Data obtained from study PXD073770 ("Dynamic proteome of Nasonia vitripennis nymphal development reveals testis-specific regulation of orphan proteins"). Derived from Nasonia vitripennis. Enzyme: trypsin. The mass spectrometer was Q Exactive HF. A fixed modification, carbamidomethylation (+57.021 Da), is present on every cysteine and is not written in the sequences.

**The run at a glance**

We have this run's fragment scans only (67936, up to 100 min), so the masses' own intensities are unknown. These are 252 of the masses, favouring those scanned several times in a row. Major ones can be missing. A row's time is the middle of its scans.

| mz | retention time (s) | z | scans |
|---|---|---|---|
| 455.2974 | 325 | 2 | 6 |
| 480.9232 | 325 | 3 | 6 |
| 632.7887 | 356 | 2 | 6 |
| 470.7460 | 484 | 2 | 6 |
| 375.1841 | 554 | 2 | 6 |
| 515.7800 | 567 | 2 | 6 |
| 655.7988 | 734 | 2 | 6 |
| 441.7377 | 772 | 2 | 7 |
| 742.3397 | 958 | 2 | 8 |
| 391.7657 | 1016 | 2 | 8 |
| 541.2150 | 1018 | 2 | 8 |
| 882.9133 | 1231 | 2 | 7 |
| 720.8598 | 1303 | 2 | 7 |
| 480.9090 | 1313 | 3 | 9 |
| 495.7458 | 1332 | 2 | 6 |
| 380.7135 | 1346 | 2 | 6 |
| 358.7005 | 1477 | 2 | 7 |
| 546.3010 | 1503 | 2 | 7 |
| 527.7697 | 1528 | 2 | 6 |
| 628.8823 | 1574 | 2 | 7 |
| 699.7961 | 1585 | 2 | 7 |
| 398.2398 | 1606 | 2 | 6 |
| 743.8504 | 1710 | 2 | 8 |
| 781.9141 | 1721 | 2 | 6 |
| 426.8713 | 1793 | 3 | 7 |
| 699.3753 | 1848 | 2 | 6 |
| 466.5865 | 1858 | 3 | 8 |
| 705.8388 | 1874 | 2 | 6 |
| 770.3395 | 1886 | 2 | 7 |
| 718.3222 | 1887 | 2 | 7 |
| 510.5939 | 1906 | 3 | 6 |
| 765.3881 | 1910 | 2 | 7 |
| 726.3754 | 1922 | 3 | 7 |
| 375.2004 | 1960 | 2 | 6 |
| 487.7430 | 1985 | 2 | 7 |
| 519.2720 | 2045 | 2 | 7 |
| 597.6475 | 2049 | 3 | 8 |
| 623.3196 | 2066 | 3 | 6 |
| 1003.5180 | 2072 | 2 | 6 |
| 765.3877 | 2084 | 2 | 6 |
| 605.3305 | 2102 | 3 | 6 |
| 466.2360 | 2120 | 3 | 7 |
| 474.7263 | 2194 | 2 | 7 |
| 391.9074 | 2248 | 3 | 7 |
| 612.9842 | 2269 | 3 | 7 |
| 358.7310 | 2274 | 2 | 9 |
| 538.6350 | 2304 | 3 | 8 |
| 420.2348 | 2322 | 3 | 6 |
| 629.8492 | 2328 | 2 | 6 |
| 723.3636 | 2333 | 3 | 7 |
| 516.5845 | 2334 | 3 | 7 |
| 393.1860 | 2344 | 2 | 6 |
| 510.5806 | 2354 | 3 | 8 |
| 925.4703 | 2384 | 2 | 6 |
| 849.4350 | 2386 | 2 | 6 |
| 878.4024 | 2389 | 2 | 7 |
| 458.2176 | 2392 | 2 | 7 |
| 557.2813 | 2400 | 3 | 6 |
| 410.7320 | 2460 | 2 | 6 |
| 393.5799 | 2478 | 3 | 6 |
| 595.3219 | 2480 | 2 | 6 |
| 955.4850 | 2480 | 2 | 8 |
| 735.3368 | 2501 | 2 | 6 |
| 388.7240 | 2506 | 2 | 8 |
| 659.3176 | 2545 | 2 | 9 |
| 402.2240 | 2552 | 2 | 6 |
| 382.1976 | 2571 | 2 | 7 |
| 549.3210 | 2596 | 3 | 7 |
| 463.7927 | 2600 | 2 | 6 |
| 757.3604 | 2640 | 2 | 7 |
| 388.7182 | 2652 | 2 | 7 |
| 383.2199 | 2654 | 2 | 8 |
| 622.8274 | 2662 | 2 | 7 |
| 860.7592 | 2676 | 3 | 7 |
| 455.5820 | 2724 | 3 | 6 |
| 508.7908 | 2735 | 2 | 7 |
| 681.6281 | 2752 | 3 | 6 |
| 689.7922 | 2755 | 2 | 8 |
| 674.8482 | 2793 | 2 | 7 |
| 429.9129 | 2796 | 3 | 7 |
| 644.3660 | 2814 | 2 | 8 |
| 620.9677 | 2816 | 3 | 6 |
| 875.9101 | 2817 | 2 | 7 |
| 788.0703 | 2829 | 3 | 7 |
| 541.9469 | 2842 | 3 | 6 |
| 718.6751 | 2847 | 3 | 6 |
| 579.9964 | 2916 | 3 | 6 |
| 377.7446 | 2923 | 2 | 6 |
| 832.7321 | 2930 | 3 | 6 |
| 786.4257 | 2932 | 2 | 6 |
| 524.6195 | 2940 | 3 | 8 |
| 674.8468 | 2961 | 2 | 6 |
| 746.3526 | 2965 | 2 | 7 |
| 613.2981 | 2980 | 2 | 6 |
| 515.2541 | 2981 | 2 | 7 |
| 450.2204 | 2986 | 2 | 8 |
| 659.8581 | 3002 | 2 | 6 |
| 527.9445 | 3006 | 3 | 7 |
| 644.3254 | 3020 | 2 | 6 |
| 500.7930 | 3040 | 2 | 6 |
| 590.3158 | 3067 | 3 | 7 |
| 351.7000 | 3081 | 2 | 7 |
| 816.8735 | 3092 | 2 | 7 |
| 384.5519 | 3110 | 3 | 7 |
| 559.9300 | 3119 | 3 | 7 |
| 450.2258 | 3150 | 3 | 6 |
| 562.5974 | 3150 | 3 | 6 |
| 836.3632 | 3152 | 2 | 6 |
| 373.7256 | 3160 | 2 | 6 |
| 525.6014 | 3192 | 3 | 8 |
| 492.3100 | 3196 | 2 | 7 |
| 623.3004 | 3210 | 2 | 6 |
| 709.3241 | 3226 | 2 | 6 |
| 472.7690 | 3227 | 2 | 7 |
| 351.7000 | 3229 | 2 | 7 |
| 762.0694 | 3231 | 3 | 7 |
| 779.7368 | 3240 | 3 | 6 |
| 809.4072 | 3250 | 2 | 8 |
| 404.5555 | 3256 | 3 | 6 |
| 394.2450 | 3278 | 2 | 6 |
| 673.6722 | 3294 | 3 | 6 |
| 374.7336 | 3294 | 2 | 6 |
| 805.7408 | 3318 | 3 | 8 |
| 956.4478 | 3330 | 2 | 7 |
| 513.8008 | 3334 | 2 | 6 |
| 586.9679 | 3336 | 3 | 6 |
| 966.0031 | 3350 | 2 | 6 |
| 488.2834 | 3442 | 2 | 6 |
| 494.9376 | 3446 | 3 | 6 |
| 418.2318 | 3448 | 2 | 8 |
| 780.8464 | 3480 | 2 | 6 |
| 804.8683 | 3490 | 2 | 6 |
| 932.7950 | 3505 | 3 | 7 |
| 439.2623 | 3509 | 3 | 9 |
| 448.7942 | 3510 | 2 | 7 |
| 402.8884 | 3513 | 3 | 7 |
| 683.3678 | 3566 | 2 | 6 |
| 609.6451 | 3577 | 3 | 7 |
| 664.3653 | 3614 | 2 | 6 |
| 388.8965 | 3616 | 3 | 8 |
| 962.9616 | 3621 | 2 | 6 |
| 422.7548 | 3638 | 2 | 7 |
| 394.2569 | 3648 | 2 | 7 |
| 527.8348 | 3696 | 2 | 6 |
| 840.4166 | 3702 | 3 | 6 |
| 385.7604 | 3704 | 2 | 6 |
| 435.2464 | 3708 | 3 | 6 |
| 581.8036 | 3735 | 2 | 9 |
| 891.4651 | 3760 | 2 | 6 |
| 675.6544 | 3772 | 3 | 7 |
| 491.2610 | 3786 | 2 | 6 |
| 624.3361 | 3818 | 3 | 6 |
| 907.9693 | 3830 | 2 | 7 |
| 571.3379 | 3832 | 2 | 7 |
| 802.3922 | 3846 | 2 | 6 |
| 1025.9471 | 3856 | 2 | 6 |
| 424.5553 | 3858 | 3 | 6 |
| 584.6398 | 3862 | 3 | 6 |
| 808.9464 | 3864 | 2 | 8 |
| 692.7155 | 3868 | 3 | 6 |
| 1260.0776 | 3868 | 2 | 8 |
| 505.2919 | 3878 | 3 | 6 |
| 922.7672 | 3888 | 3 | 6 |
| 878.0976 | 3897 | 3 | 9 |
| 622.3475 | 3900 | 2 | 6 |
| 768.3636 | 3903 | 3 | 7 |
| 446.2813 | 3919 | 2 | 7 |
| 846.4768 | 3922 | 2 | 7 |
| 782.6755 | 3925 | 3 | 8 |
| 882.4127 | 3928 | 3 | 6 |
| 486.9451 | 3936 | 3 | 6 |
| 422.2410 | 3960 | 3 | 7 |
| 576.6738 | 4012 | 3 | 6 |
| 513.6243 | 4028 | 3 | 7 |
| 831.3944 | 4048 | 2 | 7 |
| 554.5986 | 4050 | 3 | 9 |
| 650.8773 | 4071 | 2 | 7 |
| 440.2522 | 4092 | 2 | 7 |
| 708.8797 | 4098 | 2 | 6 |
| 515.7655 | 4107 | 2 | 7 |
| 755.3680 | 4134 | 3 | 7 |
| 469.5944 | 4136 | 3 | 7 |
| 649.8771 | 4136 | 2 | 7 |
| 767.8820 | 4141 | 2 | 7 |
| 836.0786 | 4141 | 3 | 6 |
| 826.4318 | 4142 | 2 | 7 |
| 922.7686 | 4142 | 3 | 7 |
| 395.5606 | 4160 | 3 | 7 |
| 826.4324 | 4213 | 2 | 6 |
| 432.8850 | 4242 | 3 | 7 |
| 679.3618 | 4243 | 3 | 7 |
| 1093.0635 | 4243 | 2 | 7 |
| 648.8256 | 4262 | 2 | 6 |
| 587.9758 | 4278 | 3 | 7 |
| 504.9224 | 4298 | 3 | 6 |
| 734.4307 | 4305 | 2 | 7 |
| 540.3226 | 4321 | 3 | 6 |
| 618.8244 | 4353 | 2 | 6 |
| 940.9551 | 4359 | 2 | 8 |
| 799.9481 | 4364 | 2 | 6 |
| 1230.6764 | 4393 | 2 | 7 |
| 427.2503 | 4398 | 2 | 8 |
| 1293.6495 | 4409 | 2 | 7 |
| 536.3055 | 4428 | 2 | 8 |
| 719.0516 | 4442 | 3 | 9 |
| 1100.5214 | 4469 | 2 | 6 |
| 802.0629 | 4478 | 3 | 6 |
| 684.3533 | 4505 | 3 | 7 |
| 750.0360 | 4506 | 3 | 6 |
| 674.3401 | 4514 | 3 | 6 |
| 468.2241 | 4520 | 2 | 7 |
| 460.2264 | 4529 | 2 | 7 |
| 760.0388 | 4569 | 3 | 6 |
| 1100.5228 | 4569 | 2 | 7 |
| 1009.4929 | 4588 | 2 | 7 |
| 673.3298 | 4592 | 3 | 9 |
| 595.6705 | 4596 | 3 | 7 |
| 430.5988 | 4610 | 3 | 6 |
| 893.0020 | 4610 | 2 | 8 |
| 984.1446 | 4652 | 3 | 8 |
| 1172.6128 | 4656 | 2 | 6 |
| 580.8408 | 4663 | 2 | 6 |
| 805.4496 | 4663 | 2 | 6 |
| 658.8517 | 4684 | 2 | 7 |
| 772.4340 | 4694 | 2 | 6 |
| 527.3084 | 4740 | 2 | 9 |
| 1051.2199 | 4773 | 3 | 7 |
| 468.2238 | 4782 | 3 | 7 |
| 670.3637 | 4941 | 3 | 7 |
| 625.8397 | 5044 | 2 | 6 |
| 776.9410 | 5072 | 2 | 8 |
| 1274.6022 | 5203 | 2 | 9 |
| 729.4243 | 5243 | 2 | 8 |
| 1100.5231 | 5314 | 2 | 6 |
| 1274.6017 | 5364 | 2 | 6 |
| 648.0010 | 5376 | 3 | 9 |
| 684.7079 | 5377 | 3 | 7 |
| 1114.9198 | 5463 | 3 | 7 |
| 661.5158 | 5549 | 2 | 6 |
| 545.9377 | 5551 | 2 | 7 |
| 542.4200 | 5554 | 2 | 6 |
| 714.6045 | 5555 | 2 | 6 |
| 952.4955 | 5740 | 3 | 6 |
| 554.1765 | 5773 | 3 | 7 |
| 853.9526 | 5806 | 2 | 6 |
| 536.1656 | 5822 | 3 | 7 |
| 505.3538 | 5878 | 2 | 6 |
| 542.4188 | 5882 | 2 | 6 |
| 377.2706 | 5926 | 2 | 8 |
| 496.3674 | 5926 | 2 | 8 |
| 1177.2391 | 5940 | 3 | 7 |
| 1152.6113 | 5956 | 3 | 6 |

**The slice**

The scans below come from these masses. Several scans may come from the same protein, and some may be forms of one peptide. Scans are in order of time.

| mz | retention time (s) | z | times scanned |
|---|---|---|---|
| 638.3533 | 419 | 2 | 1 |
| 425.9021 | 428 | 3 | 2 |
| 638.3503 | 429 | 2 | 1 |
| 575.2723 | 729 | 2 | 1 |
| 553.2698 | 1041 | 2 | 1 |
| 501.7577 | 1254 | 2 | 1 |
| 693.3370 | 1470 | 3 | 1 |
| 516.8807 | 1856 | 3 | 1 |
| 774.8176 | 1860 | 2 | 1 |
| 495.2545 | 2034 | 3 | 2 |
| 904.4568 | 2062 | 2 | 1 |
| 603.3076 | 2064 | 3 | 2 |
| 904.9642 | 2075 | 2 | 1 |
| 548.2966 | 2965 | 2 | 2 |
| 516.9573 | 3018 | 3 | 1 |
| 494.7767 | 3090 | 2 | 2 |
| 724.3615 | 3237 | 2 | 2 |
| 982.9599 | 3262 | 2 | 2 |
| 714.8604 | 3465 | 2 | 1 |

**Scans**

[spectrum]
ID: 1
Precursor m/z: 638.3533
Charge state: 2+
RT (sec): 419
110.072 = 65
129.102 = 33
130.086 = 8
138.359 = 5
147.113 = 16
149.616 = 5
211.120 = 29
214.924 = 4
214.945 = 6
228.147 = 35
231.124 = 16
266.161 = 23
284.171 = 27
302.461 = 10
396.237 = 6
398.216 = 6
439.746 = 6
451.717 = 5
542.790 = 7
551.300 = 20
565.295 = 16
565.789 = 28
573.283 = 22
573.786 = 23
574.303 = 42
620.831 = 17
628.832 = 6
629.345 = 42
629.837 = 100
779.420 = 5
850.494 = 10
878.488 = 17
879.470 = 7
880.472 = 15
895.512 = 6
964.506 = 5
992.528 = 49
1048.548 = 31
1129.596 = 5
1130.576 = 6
Assignment: ARPAPTGQVNHK - 90%
Source protein: CDGSH iron-sulfur domain-containing protein 2 homologue (100117145, A0A7M7LLU7)
Fragment matches:
147.113	y1
284.171	y2
398.216	y3
880.472	y8
1048.548	y10
228.147	b2
396.237	b4
779.420	b8
878.488	b9
439.746	b9++
992.528	b10
1129.596	b11
565.295	b11++
129.102	y1-H2O
130.086	y1-NH3
266.161	y2-H2O
211.120	b2-NH3
850.494	a9
629.345	prec-H2O++
629.837	prec-NH3++
110.072	immonium H

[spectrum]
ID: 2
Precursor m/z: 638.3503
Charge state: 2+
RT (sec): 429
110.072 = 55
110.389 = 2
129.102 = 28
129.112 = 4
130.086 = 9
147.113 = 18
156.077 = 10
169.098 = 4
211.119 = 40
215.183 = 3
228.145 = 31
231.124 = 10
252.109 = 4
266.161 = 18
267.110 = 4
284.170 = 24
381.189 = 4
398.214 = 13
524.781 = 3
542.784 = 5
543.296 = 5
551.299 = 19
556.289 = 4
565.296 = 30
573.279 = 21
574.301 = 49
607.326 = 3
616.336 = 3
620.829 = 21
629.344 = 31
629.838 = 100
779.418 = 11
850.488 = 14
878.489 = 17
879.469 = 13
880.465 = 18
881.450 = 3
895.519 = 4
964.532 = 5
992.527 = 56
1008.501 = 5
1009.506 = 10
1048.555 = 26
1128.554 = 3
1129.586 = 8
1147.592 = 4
Same precursor as scan 1 and at about the same time. The peaks in common include scan 1's b10, b11, b11++, y1, y2, y3, y8 and y10.
Assignment: ARPAPTGQVNHK - 99%
Source protein: CDGSH iron-sulfur domain-containing protein 2 homologue (100117145, A0A7M7LLU7)
Fragment matches:
147.113	y1
284.170	y2
398.214	y3
880.465	y8
1048.555	y10
524.781	y10++
228.145	b2
779.418	b8
878.489	b9
992.527	b10
1129.586	b11
565.296	b11++
129.102	y1-H2O
130.086	y1-NH3
266.161	y2-H2O
381.189	y3-NH3
211.119	b2-NH3
556.289	b11-H2O++
850.488	a9
964.532	a10
629.344	prec-H2O++
629.838	prec-NH3++
169.098	PA internal
252.109	NH internal
110.072	immonium H
129.112	immonium R

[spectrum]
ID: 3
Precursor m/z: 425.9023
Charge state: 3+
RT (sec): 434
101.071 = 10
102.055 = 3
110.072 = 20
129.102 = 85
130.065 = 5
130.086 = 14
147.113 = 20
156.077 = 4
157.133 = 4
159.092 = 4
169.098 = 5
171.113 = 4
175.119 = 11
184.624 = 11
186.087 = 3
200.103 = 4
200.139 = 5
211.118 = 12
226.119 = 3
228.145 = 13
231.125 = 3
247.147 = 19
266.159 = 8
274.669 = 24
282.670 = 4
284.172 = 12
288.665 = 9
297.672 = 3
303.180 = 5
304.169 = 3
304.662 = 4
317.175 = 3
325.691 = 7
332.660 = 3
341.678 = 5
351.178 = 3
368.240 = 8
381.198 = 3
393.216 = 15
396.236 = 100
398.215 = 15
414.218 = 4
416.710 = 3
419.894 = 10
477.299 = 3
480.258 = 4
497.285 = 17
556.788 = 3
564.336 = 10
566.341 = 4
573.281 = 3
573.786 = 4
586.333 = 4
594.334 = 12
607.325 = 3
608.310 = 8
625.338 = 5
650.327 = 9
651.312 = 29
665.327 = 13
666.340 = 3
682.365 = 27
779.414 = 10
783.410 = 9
Same neutral mass as scan 2, in a different charge state and at about the same time. Shared peaks include that scan's b2, b8, y1, y2 and y3.
Assignment: ARPAPTGQVNHK - 99%
Source protein: CDGSH iron-sulfur domain-containing protein 2 homologue (100117145, A0A7M7LLU7)
Fragment matches:
147.113	y1
284.172	y2
398.215	y3
497.285	y4
625.338	y5
682.365	y6
783.410	y7
228.145	b2
396.236	b4
247.147	b5++
594.334	b6
297.672	b6++
779.414	b8
129.102	y1-H2O
130.086	y1-NH3
266.159	y2-H2O
480.258	y4-NH3
608.310	y5-NH3
304.662	y5-NH3++
211.118	b2-NH3
288.665	b6-H2O++
317.175	b7-H2O++
556.788	b11-NH3++
368.240	a4
566.341	a6
419.894	prec-H2O+++
169.098	PA internal
186.087	GQ internal
351.178	VNH internal
101.071	immonium Q
110.072	immonium H

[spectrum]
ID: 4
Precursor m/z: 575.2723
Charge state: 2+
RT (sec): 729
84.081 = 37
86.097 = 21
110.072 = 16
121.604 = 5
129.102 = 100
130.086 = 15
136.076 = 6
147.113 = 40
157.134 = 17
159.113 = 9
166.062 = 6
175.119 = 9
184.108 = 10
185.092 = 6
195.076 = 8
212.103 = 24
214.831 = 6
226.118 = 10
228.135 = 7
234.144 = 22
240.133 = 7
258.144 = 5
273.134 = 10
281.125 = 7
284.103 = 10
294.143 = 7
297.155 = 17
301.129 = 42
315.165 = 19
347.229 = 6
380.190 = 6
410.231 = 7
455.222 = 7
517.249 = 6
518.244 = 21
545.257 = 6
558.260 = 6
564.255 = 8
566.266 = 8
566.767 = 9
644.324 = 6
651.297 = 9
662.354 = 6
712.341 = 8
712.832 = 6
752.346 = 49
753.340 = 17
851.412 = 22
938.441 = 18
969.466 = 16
Assignment: NPSVTSSAGDSK - 99%
Source protein: Extended synaptotagmin-2 (A0A7M7IN61)
Fragment matches:
147.113	y1
234.144	y2
564.255	y6
651.297	y7
752.346	y8
851.412	y9
938.441	y10
518.244	y11++
212.103	b2
129.102	y1-H2O
130.086	y1-NH3
195.076	b2-NH3
281.125	b3-H2O
380.190	b4-H2O
184.108	a2
566.266	prec-H2O++
566.767	prec-NH3++
84.081	immonium K-NH3

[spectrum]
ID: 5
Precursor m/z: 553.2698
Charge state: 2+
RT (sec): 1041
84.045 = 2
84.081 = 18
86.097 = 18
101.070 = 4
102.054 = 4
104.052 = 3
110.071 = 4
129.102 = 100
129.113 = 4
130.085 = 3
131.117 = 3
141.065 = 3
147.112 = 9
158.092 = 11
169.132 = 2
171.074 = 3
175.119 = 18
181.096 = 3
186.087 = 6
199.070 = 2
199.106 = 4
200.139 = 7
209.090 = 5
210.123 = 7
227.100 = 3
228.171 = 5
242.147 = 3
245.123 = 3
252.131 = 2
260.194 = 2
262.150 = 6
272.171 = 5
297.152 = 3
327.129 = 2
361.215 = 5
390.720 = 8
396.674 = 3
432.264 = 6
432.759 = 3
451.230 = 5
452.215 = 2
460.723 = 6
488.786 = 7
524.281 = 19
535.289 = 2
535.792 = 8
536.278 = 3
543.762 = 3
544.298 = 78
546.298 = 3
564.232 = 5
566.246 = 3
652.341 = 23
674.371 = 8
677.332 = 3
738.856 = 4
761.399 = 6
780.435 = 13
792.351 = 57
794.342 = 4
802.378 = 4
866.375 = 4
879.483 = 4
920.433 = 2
Assignment: NAKPEDFER - 99%
Source protein: G-protein coupled receptors family 3 profile domain-containing protein (A0A7M7J1A8)
Fragment matches:
175.119	y1
451.230	y3
566.246	y4
792.351	y6
396.674	y6++
920.433	y7
460.723	y7++
186.087	b2
802.378	b7
452.215	y7-NH3++
297.152	b3-NH3
158.092	a2
84.045	immonium E-H2O
84.081	immonium K-NH3
102.054	immonium E
129.113	immonium R

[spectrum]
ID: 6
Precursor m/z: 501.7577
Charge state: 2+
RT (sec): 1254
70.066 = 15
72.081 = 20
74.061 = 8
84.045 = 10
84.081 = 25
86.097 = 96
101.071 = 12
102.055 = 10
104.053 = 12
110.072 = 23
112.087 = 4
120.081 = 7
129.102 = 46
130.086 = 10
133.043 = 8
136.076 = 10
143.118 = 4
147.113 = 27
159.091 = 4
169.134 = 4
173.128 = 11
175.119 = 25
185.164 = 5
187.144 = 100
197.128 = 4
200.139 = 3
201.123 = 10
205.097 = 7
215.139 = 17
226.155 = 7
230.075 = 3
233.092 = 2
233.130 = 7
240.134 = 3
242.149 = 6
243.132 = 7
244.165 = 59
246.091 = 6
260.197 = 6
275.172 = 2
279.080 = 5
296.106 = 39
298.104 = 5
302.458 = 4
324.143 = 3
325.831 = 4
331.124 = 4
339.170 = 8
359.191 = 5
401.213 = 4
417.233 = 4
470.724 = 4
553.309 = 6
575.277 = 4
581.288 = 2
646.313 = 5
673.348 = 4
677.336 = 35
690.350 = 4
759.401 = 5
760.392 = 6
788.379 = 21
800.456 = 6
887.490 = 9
Assignment: TIDNTVDPK - 99%
Source protein: Extended synaptotagmin-2 (A0A7M7IN61)
Fragment matches:
147.113	y1
244.165	y2
359.191	y3
673.348	y6
788.379	y7
215.139	b2
129.102	y1-H2O
130.086	y1-NH3
226.155	y2-H2O
197.128	b2-H2O
74.061	a1
187.144	a2
173.128	TV-CO internal
201.123	TV internal
230.075	DN internal
331.124	DNT internal
70.066	immonium P
72.081	immonium V
84.081	immonium K-NH3
86.097	immonium L/I

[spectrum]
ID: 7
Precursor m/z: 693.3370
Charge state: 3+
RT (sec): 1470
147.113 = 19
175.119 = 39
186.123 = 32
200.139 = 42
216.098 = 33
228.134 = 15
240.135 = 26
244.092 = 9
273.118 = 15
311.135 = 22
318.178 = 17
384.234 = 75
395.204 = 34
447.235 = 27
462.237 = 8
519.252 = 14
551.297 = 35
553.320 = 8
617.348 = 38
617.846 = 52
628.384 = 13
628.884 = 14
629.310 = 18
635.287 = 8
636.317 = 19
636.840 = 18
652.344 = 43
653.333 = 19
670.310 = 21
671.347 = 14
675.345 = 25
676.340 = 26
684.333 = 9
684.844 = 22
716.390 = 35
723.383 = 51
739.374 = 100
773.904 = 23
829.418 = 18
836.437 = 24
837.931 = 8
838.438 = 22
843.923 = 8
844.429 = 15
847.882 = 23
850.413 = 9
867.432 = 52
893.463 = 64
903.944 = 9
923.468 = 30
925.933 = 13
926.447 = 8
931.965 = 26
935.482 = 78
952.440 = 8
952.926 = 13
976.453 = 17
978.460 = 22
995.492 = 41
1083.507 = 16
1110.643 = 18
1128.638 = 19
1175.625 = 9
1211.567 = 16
Assignment: NIRPGPSNSCQQSTGVGYR - 90%
Source protein: G-protein coupled receptors family 3 profile domain-containing protein (A0A7M7J1A8)
Fragment matches:
175.119	y1
395.204	y3
551.297	y5
652.344	y6
739.374	y7
867.432	y8
995.492	y9
847.882	y16++
925.933	y17++
228.134	b2
384.234	b3
836.437	b8
923.468	b9
462.237	b9++
1083.507	b10
1211.567	b11
670.310	b12++
952.440	b18++
850.413	y8-NH3
978.460	y9-NH3
617.348	b6-H2O
200.139	a2
216.098	QS internal

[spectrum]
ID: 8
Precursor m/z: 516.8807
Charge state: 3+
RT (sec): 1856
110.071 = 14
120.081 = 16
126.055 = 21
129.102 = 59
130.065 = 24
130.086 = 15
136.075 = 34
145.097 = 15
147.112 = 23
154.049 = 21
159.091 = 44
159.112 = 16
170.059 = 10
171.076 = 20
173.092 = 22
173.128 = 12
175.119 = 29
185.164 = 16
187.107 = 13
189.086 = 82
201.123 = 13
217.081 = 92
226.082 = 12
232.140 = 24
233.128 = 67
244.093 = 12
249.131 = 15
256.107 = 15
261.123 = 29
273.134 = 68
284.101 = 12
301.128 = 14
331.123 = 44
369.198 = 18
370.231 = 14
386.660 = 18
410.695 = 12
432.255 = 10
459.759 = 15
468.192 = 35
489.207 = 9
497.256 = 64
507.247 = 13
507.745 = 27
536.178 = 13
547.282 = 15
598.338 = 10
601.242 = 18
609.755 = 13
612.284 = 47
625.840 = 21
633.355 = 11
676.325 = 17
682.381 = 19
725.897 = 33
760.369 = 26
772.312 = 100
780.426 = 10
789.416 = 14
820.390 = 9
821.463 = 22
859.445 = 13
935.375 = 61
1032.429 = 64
Assignment: SENWPYCDGAHGR - 99%
Source protein: CDGSH iron-sulfur domain-containing protein 2 homologue (100117145, A0A7M7LLU7)
Fragment matches:
175.119	y1
232.140	y2
369.198	y3
497.256	y5
249.131	y5++
612.284	y6
772.312	y7
386.660	y7++
935.375	y8
468.192	y8++
1032.429	y9
609.755	y10++
217.081	b2
331.123	b3
601.242	y10-NH3++
189.086	a2
226.082	EN-H2O internal
233.128	PY-CO internal
244.093	EN internal
261.123	PY internal
273.134	NW-CO internal
301.128	NW internal
536.178	PYCD internal
110.071	immonium H
136.075	immonium Y
159.091	immonium W

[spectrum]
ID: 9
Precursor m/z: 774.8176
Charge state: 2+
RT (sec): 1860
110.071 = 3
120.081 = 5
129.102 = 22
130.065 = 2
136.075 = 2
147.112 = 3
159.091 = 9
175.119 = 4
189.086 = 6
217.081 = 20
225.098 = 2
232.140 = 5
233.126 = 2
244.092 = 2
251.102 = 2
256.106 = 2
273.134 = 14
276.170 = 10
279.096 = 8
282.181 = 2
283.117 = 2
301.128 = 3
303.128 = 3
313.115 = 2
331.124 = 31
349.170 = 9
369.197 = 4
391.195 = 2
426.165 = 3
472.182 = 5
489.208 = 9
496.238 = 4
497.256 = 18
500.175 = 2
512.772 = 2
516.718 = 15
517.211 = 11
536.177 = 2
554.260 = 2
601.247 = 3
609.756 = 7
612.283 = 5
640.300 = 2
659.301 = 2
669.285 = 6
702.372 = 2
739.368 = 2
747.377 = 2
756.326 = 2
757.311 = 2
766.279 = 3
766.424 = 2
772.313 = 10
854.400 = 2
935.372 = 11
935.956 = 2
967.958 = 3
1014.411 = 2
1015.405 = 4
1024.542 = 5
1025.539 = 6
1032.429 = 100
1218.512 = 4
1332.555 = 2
The same neutral mass as scan 8, at another charge and at about the same time. Shared peaks include scan 8's y2, y3, y5, y6, y7, y8, y9 and y10++.
Assignment: SENWPYCDGAHGR - 99%
Source protein: CDGSH iron-sulfur domain-containing protein 2 homologue (100117145, A0A7M7LLU7)
Fragment matches:
175.119	y1
232.140	y2
369.197	y3
497.256	y5
612.283	y6
772.313	y7
935.372	y8
1032.429	y9
516.718	y9++
1218.512	y10
609.756	y10++
1332.555	y11
217.081	b2
331.124	b3
1014.411	y9-H2O
1015.405	y9-NH3
601.247	y10-NH3++
313.115	b3-H2O
500.175	b4-NH3
189.086	a2
303.128	a3
244.092	EN internal
273.134	NW-CO internal
301.128	NW internal
536.177	PYCD internal
110.071	immonium H
136.075	immonium Y
159.091	immonium W

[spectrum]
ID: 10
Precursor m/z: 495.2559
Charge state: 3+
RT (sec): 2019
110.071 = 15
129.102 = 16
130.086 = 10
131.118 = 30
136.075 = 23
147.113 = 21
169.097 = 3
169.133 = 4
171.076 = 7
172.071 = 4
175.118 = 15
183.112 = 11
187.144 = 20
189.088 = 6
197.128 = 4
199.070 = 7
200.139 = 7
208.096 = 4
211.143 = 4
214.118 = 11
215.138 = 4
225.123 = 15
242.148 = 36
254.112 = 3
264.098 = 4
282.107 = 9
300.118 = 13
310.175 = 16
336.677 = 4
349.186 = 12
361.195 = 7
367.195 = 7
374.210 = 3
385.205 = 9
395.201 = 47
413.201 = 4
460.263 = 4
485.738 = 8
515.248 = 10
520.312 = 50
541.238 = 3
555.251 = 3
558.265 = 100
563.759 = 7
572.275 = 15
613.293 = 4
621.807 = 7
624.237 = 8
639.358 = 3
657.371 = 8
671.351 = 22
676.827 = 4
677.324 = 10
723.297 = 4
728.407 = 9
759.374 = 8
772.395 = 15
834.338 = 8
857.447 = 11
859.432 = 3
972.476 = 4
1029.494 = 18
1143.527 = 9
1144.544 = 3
Assignment: IQVNGDEAHPLYK - 99%
Source protein: Glutathione peroxidase (100114603, A0A7M7G8T9)
Fragment matches:
147.113	y1
310.175	y2
520.312	y4
657.371	y5
728.407	y6
857.447	y7
972.476	y8
1029.494	y9
515.248	y9++
1143.527	y10
572.275	y10++
621.807	y11++
242.148	b2
129.102	y1-H2O
130.086	y1-NH3
563.759	y10-NH3++
613.293	y11-NH3++
676.827	y12-H2O++
677.324	y12-NH3++
225.123	b2-NH3
110.071	immonium H
136.075	immonium Y
Probably co-isolated: ESTIYGYR, charge 2, m/z 494.74; its peaks: y1 175.118, y3 395.201, y4 558.265, y5 671.351, y6 772.395, y7 859.432

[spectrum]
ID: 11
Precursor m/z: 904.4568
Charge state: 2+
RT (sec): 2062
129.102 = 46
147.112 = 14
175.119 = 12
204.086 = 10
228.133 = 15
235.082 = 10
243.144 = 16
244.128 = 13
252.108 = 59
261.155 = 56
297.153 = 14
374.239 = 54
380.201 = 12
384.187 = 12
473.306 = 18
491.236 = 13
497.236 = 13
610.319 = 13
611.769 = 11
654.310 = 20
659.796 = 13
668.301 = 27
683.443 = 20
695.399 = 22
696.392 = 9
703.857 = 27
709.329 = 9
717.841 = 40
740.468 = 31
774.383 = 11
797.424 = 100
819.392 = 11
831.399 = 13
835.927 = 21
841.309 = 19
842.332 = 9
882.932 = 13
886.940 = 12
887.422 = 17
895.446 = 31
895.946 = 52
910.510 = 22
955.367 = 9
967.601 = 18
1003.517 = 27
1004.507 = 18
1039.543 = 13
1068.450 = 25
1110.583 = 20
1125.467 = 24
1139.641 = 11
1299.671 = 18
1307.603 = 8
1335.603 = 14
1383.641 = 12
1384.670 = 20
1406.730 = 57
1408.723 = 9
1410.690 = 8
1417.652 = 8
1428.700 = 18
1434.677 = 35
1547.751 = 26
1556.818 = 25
Assignment: HNKECGDNLGPLVINK - 99%
Source protein: CDGSH iron-sulfur domain-containing protein 2 homologue (100117145, A0A7M7LLU7)
Fragment matches:
147.112	y1
261.155	y2
374.239	y3
473.306	y4
683.443	y6
740.468	y7
967.601	y9
1139.641	y11
1299.671	y12
1428.700	y13
1556.818	y14
835.927	y15++
252.108	b2
380.201	b3
841.309	b7
955.367	b8
1068.450	b9
1125.467	b10
611.769	b11++
1335.603	b12
668.301	b12++
1434.677	b13
717.841	b13++
1547.751	b14
774.383	b14++
831.399	b15++
129.102	y1-H2O
243.144	y2-H2O
244.128	y2-NH3
1410.690	y13-H2O
235.082	b2-NH3
491.236	b4-H2O
659.796	b12-NH3++
1417.652	b13-NH3
709.329	b13-NH3++
895.446	prec-H2O++
895.946	prec-NH3++
228.133	NL internal

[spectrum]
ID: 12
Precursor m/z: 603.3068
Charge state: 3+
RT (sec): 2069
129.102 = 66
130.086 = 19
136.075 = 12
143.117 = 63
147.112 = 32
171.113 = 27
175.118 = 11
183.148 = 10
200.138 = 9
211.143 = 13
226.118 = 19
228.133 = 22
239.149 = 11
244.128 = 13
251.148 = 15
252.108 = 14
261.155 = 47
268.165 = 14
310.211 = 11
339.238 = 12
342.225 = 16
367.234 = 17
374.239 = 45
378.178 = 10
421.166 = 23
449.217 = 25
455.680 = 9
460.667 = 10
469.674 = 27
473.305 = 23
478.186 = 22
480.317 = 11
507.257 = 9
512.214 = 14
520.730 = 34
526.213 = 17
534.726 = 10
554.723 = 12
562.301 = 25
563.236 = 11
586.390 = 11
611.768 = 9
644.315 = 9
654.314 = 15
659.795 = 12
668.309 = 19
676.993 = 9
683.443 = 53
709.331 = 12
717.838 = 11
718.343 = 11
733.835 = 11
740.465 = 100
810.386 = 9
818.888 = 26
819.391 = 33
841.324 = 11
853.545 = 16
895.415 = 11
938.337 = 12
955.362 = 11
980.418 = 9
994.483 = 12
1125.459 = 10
Same neutral mass as scan 11, at another charge and at about the same time. Shared peaks include scan 11's b12++, b13++, y1, y2, y3, y4, y6 and y7.
Assignment: HNKECGDNLGPLVINK - 99%
Source protein: CDGSH iron-sulfur domain-containing protein 2 homologue (100117145, A0A7M7LLU7)
Fragment matches:
147.112	y1
261.155	y2
374.239	y3
473.305	y4
586.390	y5
683.443	y6
342.225	y6++
740.465	y7
853.545	y8
252.108	b2
841.324	b7
421.166	b7++
955.362	b8
478.186	b8++
534.726	b9++
1125.459	b10
563.236	b10++
611.768	b11++
668.309	b12++
717.838	b13++
129.102	y1-H2O
130.086	y1-NH3
244.128	y2-NH3
938.337	b8-NH3
469.674	b8-NH3++
526.213	b9-NH3++
554.723	b10-NH3++
659.795	b12-NH3++
709.331	b13-NH3++
143.117	LG-CO internal
171.113	LG internal
183.148	PL-CO internal
200.138	NL-CO internal
211.143	PL internal
228.133	NL internal
268.165	LGP internal
310.211	PLV internal
367.234	GPLV internal
718.343	b13++ 13C

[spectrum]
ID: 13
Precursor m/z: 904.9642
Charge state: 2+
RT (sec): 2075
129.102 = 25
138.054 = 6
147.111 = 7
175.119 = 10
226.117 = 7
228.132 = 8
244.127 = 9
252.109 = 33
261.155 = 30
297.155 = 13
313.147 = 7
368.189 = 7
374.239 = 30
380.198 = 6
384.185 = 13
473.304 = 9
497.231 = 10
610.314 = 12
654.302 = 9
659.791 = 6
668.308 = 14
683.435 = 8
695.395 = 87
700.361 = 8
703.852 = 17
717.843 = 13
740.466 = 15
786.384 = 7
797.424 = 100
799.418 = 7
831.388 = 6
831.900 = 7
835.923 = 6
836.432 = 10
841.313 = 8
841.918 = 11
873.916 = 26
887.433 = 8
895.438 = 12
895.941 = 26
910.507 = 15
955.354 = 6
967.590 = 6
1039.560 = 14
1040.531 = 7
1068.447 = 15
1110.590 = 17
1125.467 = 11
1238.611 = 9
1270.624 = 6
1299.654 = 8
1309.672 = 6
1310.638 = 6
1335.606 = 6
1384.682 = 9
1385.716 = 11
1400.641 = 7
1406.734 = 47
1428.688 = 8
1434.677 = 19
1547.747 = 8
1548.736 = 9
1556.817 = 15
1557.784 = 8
Assignment: HNKECGDNLGPLVINK at M+1 - 99%
Source protein: CDGSH iron-sulfur domain-containing protein 2 homologue (100117145, A0A7M7LLU7)
Fragment matches:
147.111	y1
261.155	y2
374.239	y3
473.304	y4
683.435	y6
740.466	y7
967.590	y9
1299.654	y12
1428.688	y13
1556.817	y14
835.923	y15++
252.109	b2
380.198	b3
841.313	b7
955.354	b8
1068.447	b9
1125.467	b10
1335.606	b12
668.308	b12++
1434.677	b13
717.843	b13++
1547.747	b14
831.388	b15++
129.102	y1-H2O
244.127	y2-NH3
659.791	b12-NH3++
895.438	prec-H2O++
895.941	prec-NH3++

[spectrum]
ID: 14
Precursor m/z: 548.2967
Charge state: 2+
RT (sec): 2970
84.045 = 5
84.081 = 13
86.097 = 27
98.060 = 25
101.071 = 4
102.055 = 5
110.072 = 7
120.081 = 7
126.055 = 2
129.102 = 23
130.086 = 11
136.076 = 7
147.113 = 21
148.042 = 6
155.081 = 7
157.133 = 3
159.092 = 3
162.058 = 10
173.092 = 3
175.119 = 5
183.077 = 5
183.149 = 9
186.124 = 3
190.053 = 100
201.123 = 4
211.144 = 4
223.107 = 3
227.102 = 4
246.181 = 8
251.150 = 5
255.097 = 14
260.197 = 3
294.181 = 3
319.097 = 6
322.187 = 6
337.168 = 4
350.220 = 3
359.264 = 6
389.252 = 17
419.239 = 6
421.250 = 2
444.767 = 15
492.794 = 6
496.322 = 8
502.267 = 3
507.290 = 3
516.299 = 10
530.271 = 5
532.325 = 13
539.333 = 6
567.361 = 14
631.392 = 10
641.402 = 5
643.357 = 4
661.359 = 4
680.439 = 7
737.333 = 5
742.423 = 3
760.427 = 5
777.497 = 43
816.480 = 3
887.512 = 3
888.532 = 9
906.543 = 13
Assignment: (+42.01)-M(+15.99)EPIAHLVK - 99%
Source protein: CDGSH iron-sulfur domain-containing protein 2 homologue (100117145, A0A7M7LLU7)
Fragment matches:
147.113	y1
246.181	y2
359.264	y3
496.322	y4
567.361	y5
680.439	y6
777.497	y7
389.252	y7++
906.543	y8
190.053	b1
319.097	b2
737.333	b6
129.102	y1-H2O
130.086	y1-NH3
888.532	y8-H2O
444.767	y8-H2O++
255.097	b2-CH4SO
162.058	a1
516.299	prec-CH4SO++
183.149	PI-CO internal
211.144	PI internal
227.102	EP internal
251.150	HL internal
322.187	IAH internal
350.220	HLV internal
419.239	PIAH internal
532.325	PIAHL internal
631.392	PIAHLV internal
84.045	immonium E-H2O
84.081	immonium K-NH3
86.097	immonium L/I
102.055	immonium E
110.072	immonium H

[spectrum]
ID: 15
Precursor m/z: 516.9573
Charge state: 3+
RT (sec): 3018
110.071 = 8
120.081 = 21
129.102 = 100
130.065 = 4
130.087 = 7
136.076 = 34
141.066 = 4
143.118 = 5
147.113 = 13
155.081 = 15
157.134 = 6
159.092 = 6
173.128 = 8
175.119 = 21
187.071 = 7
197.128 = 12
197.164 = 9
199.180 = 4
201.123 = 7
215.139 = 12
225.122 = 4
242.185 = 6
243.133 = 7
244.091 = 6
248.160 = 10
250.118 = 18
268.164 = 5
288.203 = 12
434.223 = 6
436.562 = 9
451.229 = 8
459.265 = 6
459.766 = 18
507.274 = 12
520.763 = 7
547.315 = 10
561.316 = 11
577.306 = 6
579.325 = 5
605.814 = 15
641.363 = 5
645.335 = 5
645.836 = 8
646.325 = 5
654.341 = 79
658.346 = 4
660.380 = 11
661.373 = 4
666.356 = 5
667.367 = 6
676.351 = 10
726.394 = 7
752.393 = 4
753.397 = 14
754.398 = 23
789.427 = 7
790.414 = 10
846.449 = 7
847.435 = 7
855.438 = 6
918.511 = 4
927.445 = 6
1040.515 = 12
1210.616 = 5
Assignment: KIPGLGQEFKFER - 99%
Source protein: Extended synaptotagmin-2 (A0A7M7IN61)
Fragment matches:
175.119	y1
451.229	y3
579.325	y4
726.394	y5
855.438	y6
1040.515	y8
520.763	y8++
577.306	y9++
1210.616	y10
605.814	y10++
654.341	y11++
436.562	y11+++
242.185	b2
561.316	y4-H2O
645.335	y11-H2O++
268.164	IPG internal
120.081	immonium F
645.836	y11-H2O++ 13C

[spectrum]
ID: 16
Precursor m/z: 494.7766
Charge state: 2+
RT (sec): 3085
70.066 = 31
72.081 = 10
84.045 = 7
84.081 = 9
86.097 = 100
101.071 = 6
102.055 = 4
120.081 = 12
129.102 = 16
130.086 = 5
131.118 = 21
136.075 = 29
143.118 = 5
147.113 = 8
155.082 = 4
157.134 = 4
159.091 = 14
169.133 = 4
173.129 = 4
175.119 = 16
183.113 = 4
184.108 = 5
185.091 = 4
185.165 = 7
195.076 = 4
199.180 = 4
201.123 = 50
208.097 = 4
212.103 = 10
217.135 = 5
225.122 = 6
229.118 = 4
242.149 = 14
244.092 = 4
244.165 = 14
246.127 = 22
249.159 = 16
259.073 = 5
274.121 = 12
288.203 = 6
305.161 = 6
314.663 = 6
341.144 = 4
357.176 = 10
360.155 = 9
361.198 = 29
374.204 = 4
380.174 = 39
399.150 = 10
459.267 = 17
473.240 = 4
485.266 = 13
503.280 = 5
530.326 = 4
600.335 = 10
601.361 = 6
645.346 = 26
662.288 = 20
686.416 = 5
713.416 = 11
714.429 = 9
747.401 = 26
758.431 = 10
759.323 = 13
Assignment: LQPFDLQK - 75%
Source protein: Extended synaptotagmin-2 (A0A7M7IN61), if the peptide is right
Fragment matches:
147.113	y1
503.280	y4
747.401	y6
374.204	y6++
242.149	b2
129.102	y1-H2O
130.086	y1-NH3
485.266	y4-H2O
225.122	b2-NH3
357.176	DLQ internal
360.155	PFD internal
473.240	PFDL internal
70.066	immonium P
84.045	immonium Q-NH3
84.081	immonium K-NH3
86.097	immonium L/I
101.071	immonium Q
120.081	immonium F

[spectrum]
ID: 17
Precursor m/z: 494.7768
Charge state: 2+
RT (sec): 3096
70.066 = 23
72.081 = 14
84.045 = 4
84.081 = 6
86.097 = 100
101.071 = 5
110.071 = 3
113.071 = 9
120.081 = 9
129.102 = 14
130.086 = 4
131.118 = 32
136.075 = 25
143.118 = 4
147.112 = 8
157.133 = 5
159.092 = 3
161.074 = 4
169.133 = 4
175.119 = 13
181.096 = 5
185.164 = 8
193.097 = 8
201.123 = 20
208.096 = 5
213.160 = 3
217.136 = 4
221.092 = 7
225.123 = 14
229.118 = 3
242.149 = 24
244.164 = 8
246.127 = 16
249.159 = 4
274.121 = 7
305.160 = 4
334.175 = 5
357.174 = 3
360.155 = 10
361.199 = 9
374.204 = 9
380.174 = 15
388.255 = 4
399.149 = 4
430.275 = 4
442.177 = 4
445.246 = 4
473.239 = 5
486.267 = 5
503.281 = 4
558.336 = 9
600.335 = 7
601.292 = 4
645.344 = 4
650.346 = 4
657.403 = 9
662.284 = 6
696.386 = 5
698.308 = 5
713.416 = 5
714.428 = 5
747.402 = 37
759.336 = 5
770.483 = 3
Assignment: LQPFDLQK - 99%
Source protein: Extended synaptotagmin-2 (A0A7M7IN61)
Fragment matches:
147.112	y1
388.255	y3
503.281	y4
650.346	y5
747.402	y6
374.204	y6++
242.149	b2
486.267	b4
601.292	b5
129.102	y1-H2O
130.086	y1-NH3
225.123	b2-NH3
357.174	DLQ internal
360.155	PFD internal
473.239	PFDL internal
70.066	immonium P
84.045	immonium Q-NH3
84.081	immonium K-NH3
86.097	immonium L/I
101.071	immonium Q
120.081	immonium F

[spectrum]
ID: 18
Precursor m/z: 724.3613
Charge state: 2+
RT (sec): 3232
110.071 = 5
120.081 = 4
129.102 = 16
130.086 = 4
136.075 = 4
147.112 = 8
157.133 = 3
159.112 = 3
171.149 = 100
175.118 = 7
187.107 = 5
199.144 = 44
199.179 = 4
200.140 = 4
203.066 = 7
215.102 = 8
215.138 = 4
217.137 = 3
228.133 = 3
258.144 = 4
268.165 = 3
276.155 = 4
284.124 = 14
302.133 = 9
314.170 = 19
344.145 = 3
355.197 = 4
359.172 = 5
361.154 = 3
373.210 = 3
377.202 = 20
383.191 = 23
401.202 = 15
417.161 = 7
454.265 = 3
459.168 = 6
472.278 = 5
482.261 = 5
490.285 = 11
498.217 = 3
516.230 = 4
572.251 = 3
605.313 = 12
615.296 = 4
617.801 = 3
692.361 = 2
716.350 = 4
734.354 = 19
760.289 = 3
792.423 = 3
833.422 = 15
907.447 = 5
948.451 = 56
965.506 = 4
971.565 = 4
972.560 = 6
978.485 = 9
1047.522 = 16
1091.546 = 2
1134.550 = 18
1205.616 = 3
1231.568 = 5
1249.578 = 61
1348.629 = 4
Assignment: VVDSVDVEDITEK - 99%
Source protein: CDGSH iron-sulfur domain-containing protein 2 homologue (100117145, A0A7M7LLU7)
Fragment matches:
147.112	y1
276.155	y2
377.202	y3
490.285	y4
605.313	y5
734.354	y6
833.422	y7
948.451	y8
1047.522	y9
1134.550	y10
1249.578	y11
199.144	b2
314.170	b3
401.202	b4
615.296	b6
129.102	y1-H2O
130.086	y1-NH3
258.144	y2-H2O
472.278	y4-H2O
716.350	y6-H2O
359.172	y6-NH3++
1231.568	y11-H2O
383.191	b4-H2O
482.261	b5-H2O
171.149	a2
373.210	a4
159.112	SV-CO internal
187.107	SV internal
203.066	DS internal
215.102	VD internal
215.138	IT internal
284.124	VDS-H2O internal
302.133	VDS internal
344.145	DVE internal
417.161	DSVD internal
459.168	DVED internal

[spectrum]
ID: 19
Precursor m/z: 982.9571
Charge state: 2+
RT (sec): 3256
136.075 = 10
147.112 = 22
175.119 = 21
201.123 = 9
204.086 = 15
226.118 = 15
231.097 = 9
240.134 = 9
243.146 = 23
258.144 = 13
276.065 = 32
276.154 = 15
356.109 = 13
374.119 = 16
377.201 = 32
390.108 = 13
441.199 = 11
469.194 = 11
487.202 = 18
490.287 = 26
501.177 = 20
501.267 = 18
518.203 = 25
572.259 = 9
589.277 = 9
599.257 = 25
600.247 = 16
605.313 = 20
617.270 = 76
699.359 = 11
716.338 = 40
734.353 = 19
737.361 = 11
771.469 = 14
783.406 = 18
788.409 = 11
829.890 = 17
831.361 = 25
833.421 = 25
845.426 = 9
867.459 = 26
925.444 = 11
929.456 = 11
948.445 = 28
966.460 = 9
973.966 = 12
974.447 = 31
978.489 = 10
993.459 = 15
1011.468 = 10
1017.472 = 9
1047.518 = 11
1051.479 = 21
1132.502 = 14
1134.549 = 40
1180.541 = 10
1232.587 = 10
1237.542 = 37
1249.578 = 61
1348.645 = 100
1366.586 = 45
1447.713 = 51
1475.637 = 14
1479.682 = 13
Relative to scan 18, the neutral mass is about 517.19 Da heavier. The peaks in common include that scan's y4, y5, y6, y7, y8, y9, y10 and y11. Moved by the same mass: that scan's b2 to 716.338 (b6 here), b3 to 831.361 (b7 here), b6 to 1132.502 (b10 here).
Assignment: DCNKVVDSVDVEDITEK - 99%
Source protein: CDGSH iron-sulfur domain-containing protein 2 homologue (100117145, A0A7M7LLU7)
Fragment matches:
147.112	y1
276.154	y2
377.201	y3
490.287	y4
605.313	y5
734.353	y6
833.421	y7
948.445	y8
1047.518	y9
1134.549	y10
1249.578	y11
1348.645	y12
1447.713	y13
788.409	y14++
845.426	y15++
925.444	y16++
276.065	b2
390.108	b3
518.203	b4
617.270	b5
716.338	b6
831.361	b7
1017.472	b9
1132.502	b10
1475.637	b13
258.144	y2-H2O
501.177	b4-NH3
599.257	b5-H2O
600.247	b5-NH3
589.277	a5
973.966	prec-H2O++
974.447	prec-NH3++
231.097	TE internal
243.146	NK internal

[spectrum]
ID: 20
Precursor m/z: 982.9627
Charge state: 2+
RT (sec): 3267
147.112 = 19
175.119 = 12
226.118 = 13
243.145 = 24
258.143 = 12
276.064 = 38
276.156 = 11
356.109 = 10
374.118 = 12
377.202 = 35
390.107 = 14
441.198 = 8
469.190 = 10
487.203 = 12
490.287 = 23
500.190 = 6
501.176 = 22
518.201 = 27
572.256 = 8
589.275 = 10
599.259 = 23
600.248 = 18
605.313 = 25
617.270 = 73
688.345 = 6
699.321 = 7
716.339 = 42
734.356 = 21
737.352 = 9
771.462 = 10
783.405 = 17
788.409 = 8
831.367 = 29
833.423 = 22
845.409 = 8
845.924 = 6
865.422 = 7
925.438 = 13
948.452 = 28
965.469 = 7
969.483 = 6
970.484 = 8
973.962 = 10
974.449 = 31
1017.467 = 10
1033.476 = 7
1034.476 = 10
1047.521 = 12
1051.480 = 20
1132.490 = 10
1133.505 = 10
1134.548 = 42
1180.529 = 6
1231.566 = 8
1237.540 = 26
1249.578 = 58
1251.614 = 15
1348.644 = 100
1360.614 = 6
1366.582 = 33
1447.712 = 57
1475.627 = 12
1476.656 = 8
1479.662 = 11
The same precursor as scan 19 and at about the same time. Shared peaks include that scan's y8, y9, y10, y11, y12, y13, y14++ and y16++.
Assignment: DCNKVVDSVDVEDITEK - 99%
Source protein: CDGSH iron-sulfur domain-containing protein 2 homologue (100117145, A0A7M7LLU7)
Fragment matches:
147.112	y1
276.156	y2
377.202	y3
490.287	y4
605.313	y5
734.356	y6
833.423	y7
948.452	y8
1047.521	y9
1134.548	y10
1249.578	y11
1348.644	y12
1447.712	y13
788.409	y14++
925.438	y16++
276.064	b2
390.107	b3
518.201	b4
617.270	b5
716.339	b6
831.367	b7
1017.467	b9
1132.490	b10
1231.566	b11
1360.614	b12
1475.627	b13
258.143	y2-H2O
500.190	b4-H2O
501.176	b4-NH3
599.259	b5-H2O
600.248	b5-NH3
589.275	a5
688.345	a6
973.962	prec-H2O++
974.449	prec-NH3++
243.145	NK internal

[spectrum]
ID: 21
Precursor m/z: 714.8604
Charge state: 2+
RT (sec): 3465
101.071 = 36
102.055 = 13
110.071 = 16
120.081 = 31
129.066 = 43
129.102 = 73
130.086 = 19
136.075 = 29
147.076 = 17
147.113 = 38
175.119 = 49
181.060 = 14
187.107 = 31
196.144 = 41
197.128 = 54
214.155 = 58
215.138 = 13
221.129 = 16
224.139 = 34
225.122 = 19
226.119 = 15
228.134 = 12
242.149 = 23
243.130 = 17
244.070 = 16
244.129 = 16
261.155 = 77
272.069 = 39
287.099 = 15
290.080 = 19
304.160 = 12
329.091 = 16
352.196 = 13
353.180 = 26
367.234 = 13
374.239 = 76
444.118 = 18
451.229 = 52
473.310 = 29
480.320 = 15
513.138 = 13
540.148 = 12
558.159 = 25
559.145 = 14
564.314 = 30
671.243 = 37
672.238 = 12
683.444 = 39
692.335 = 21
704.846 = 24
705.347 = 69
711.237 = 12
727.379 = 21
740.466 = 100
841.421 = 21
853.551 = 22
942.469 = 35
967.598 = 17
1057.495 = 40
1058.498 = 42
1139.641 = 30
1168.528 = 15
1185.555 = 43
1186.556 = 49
Compared with scan 12, the neutral mass is about 379.19 Da lighter. Recurring here: that scan's y1, y2, y3, y4, y6, y7 and y8.
Assignment: ECGDNLGPLVINK - 99%
Source protein: CDGSH iron-sulfur domain-containing protein 2 homologue (100117145, A0A7M7LLU7)
Fragment matches:
147.113	y1
261.155	y2
374.239	y3
473.310	y4
683.444	y6
740.466	y7
853.551	y8
967.598	y9
1139.641	y11
290.080	b2
129.102	y1-H2O
130.086	y1-NH3
244.129	y2-NH3
272.069	b2-H2O
329.091	b3-H2O
444.118	b4-H2O
558.159	b5-H2O
559.145	b5-NH3
671.243	b6-H2O
102.055	a1
287.099	GDN internal
367.234	GPLV internal
Probably co-isolated: QLQDTNYIFER, charge 2, m/z 713.85; its peaks: y1 175.119, b2 242.149, y2 304.160, y3 451.229, y4 564.314, y5 727.379, y6 841.421, y7 942.469, y8 1057.495, y9 1185.555

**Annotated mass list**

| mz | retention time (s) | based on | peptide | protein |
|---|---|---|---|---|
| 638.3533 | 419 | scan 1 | ARPAPTGQVNHK | CDGSH iron-sulfur domain-containing protein 2 homologue (A0A7M7LLU7) |
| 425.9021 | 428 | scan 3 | ARPAPTGQVNHK | CDGSH iron-sulfur domain-containing protein 2 homologue (A0A7M7LLU7) |
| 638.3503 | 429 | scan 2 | ARPAPTGQVNHK | CDGSH iron-sulfur domain-containing protein 2 homologue (A0A7M7LLU7) |
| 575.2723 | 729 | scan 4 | NPSVTSSAGDSK | Extended synaptotagmin-2 (A0A7M7IN61) |
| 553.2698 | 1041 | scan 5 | NAKPEDFER | G-protein coupled receptors family 3 profile domain-containing protein (A0A7M7J1A8) |
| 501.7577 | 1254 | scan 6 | TIDNTVDPK | Extended synaptotagmin-2 (A0A7M7IN61) |
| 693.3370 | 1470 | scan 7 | NIRPGPSNSCQQSTGVGYR | G-protein coupled receptors family 3 profile domain-containing protein (A0A7M7J1A8) |
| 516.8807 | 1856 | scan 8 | SENWPYCDGAHGR | CDGSH iron-sulfur domain-containing protein 2 homologue (A0A7M7LLU7) |
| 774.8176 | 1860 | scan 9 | SENWPYCDGAHGR | CDGSH iron-sulfur domain-containing protein 2 homologue (A0A7M7LLU7) |
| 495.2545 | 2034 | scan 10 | IQVNGDEAHPLYK | Glutathione peroxidase (A0A7M7G8T9) |
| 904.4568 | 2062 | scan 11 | HNKECGDNLGPLVINK | CDGSH iron-sulfur domain-containing protein 2 homologue (A0A7M7LLU7) |
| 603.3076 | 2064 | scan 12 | HNKECGDNLGPLVINK | CDGSH iron-sulfur domain-containing protein 2 homologue (A0A7M7LLU7) |
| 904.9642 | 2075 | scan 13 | HNKECGDNLGPLVINK at M+1 | CDGSH iron-sulfur domain-containing protein 2 homologue (A0A7M7LLU7) |
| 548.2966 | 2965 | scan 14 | (+42.01)-M(+15.99)EPIAHLVK | CDGSH iron-sulfur domain-containing protein 2 homologue (A0A7M7LLU7) |
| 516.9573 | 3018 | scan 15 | KIPGLGQEFKFER | Extended synaptotagmin-2 (A0A7M7IN61) |
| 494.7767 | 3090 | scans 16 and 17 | LQPFDLQK | Extended synaptotagmin-2 (A0A7M7IN61) |
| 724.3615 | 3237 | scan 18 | VVDSVDVEDITEK | CDGSH iron-sulfur domain-containing protein 2 homologue (A0A7M7LLU7) |
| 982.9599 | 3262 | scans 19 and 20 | DCNKVVDSVDVEDITEK | CDGSH iron-sulfur domain-containing protein 2 homologue (A0A7M7LLU7) |
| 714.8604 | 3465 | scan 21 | ECGDNLGPLVINK | CDGSH iron-sulfur domain-containing protein 2 homologue (A0A7M7LLU7) |

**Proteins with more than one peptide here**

- Scans 1, 2, 3, 8, 9, 11, 12, 13, 14, 18, 19, 20 and 21: 7 peptides of CDGSH iron-sulfur domain-containing protein 2 homologue (100117145, A0A7M7LLU7). These scans cover residues 1-9, 61-72, 76-92 and 101-129 of its 131 residues.
- Scans 4, 6, 15 and 17: 4 peptides of Extended synaptotagmin-2 (A0A7M7IN61). These scans cover residues 174-186, 372-380, 577-584 and 704-715 of its 848 residues. Scan 16 may belong here too.
- Scans 5 and 7: 2 peptides of G-protein coupled receptors family 3 profile domain-containing protein (A0A7M7J1A8). These scans cover residues 262-270 and 863-881 of its 974 residues.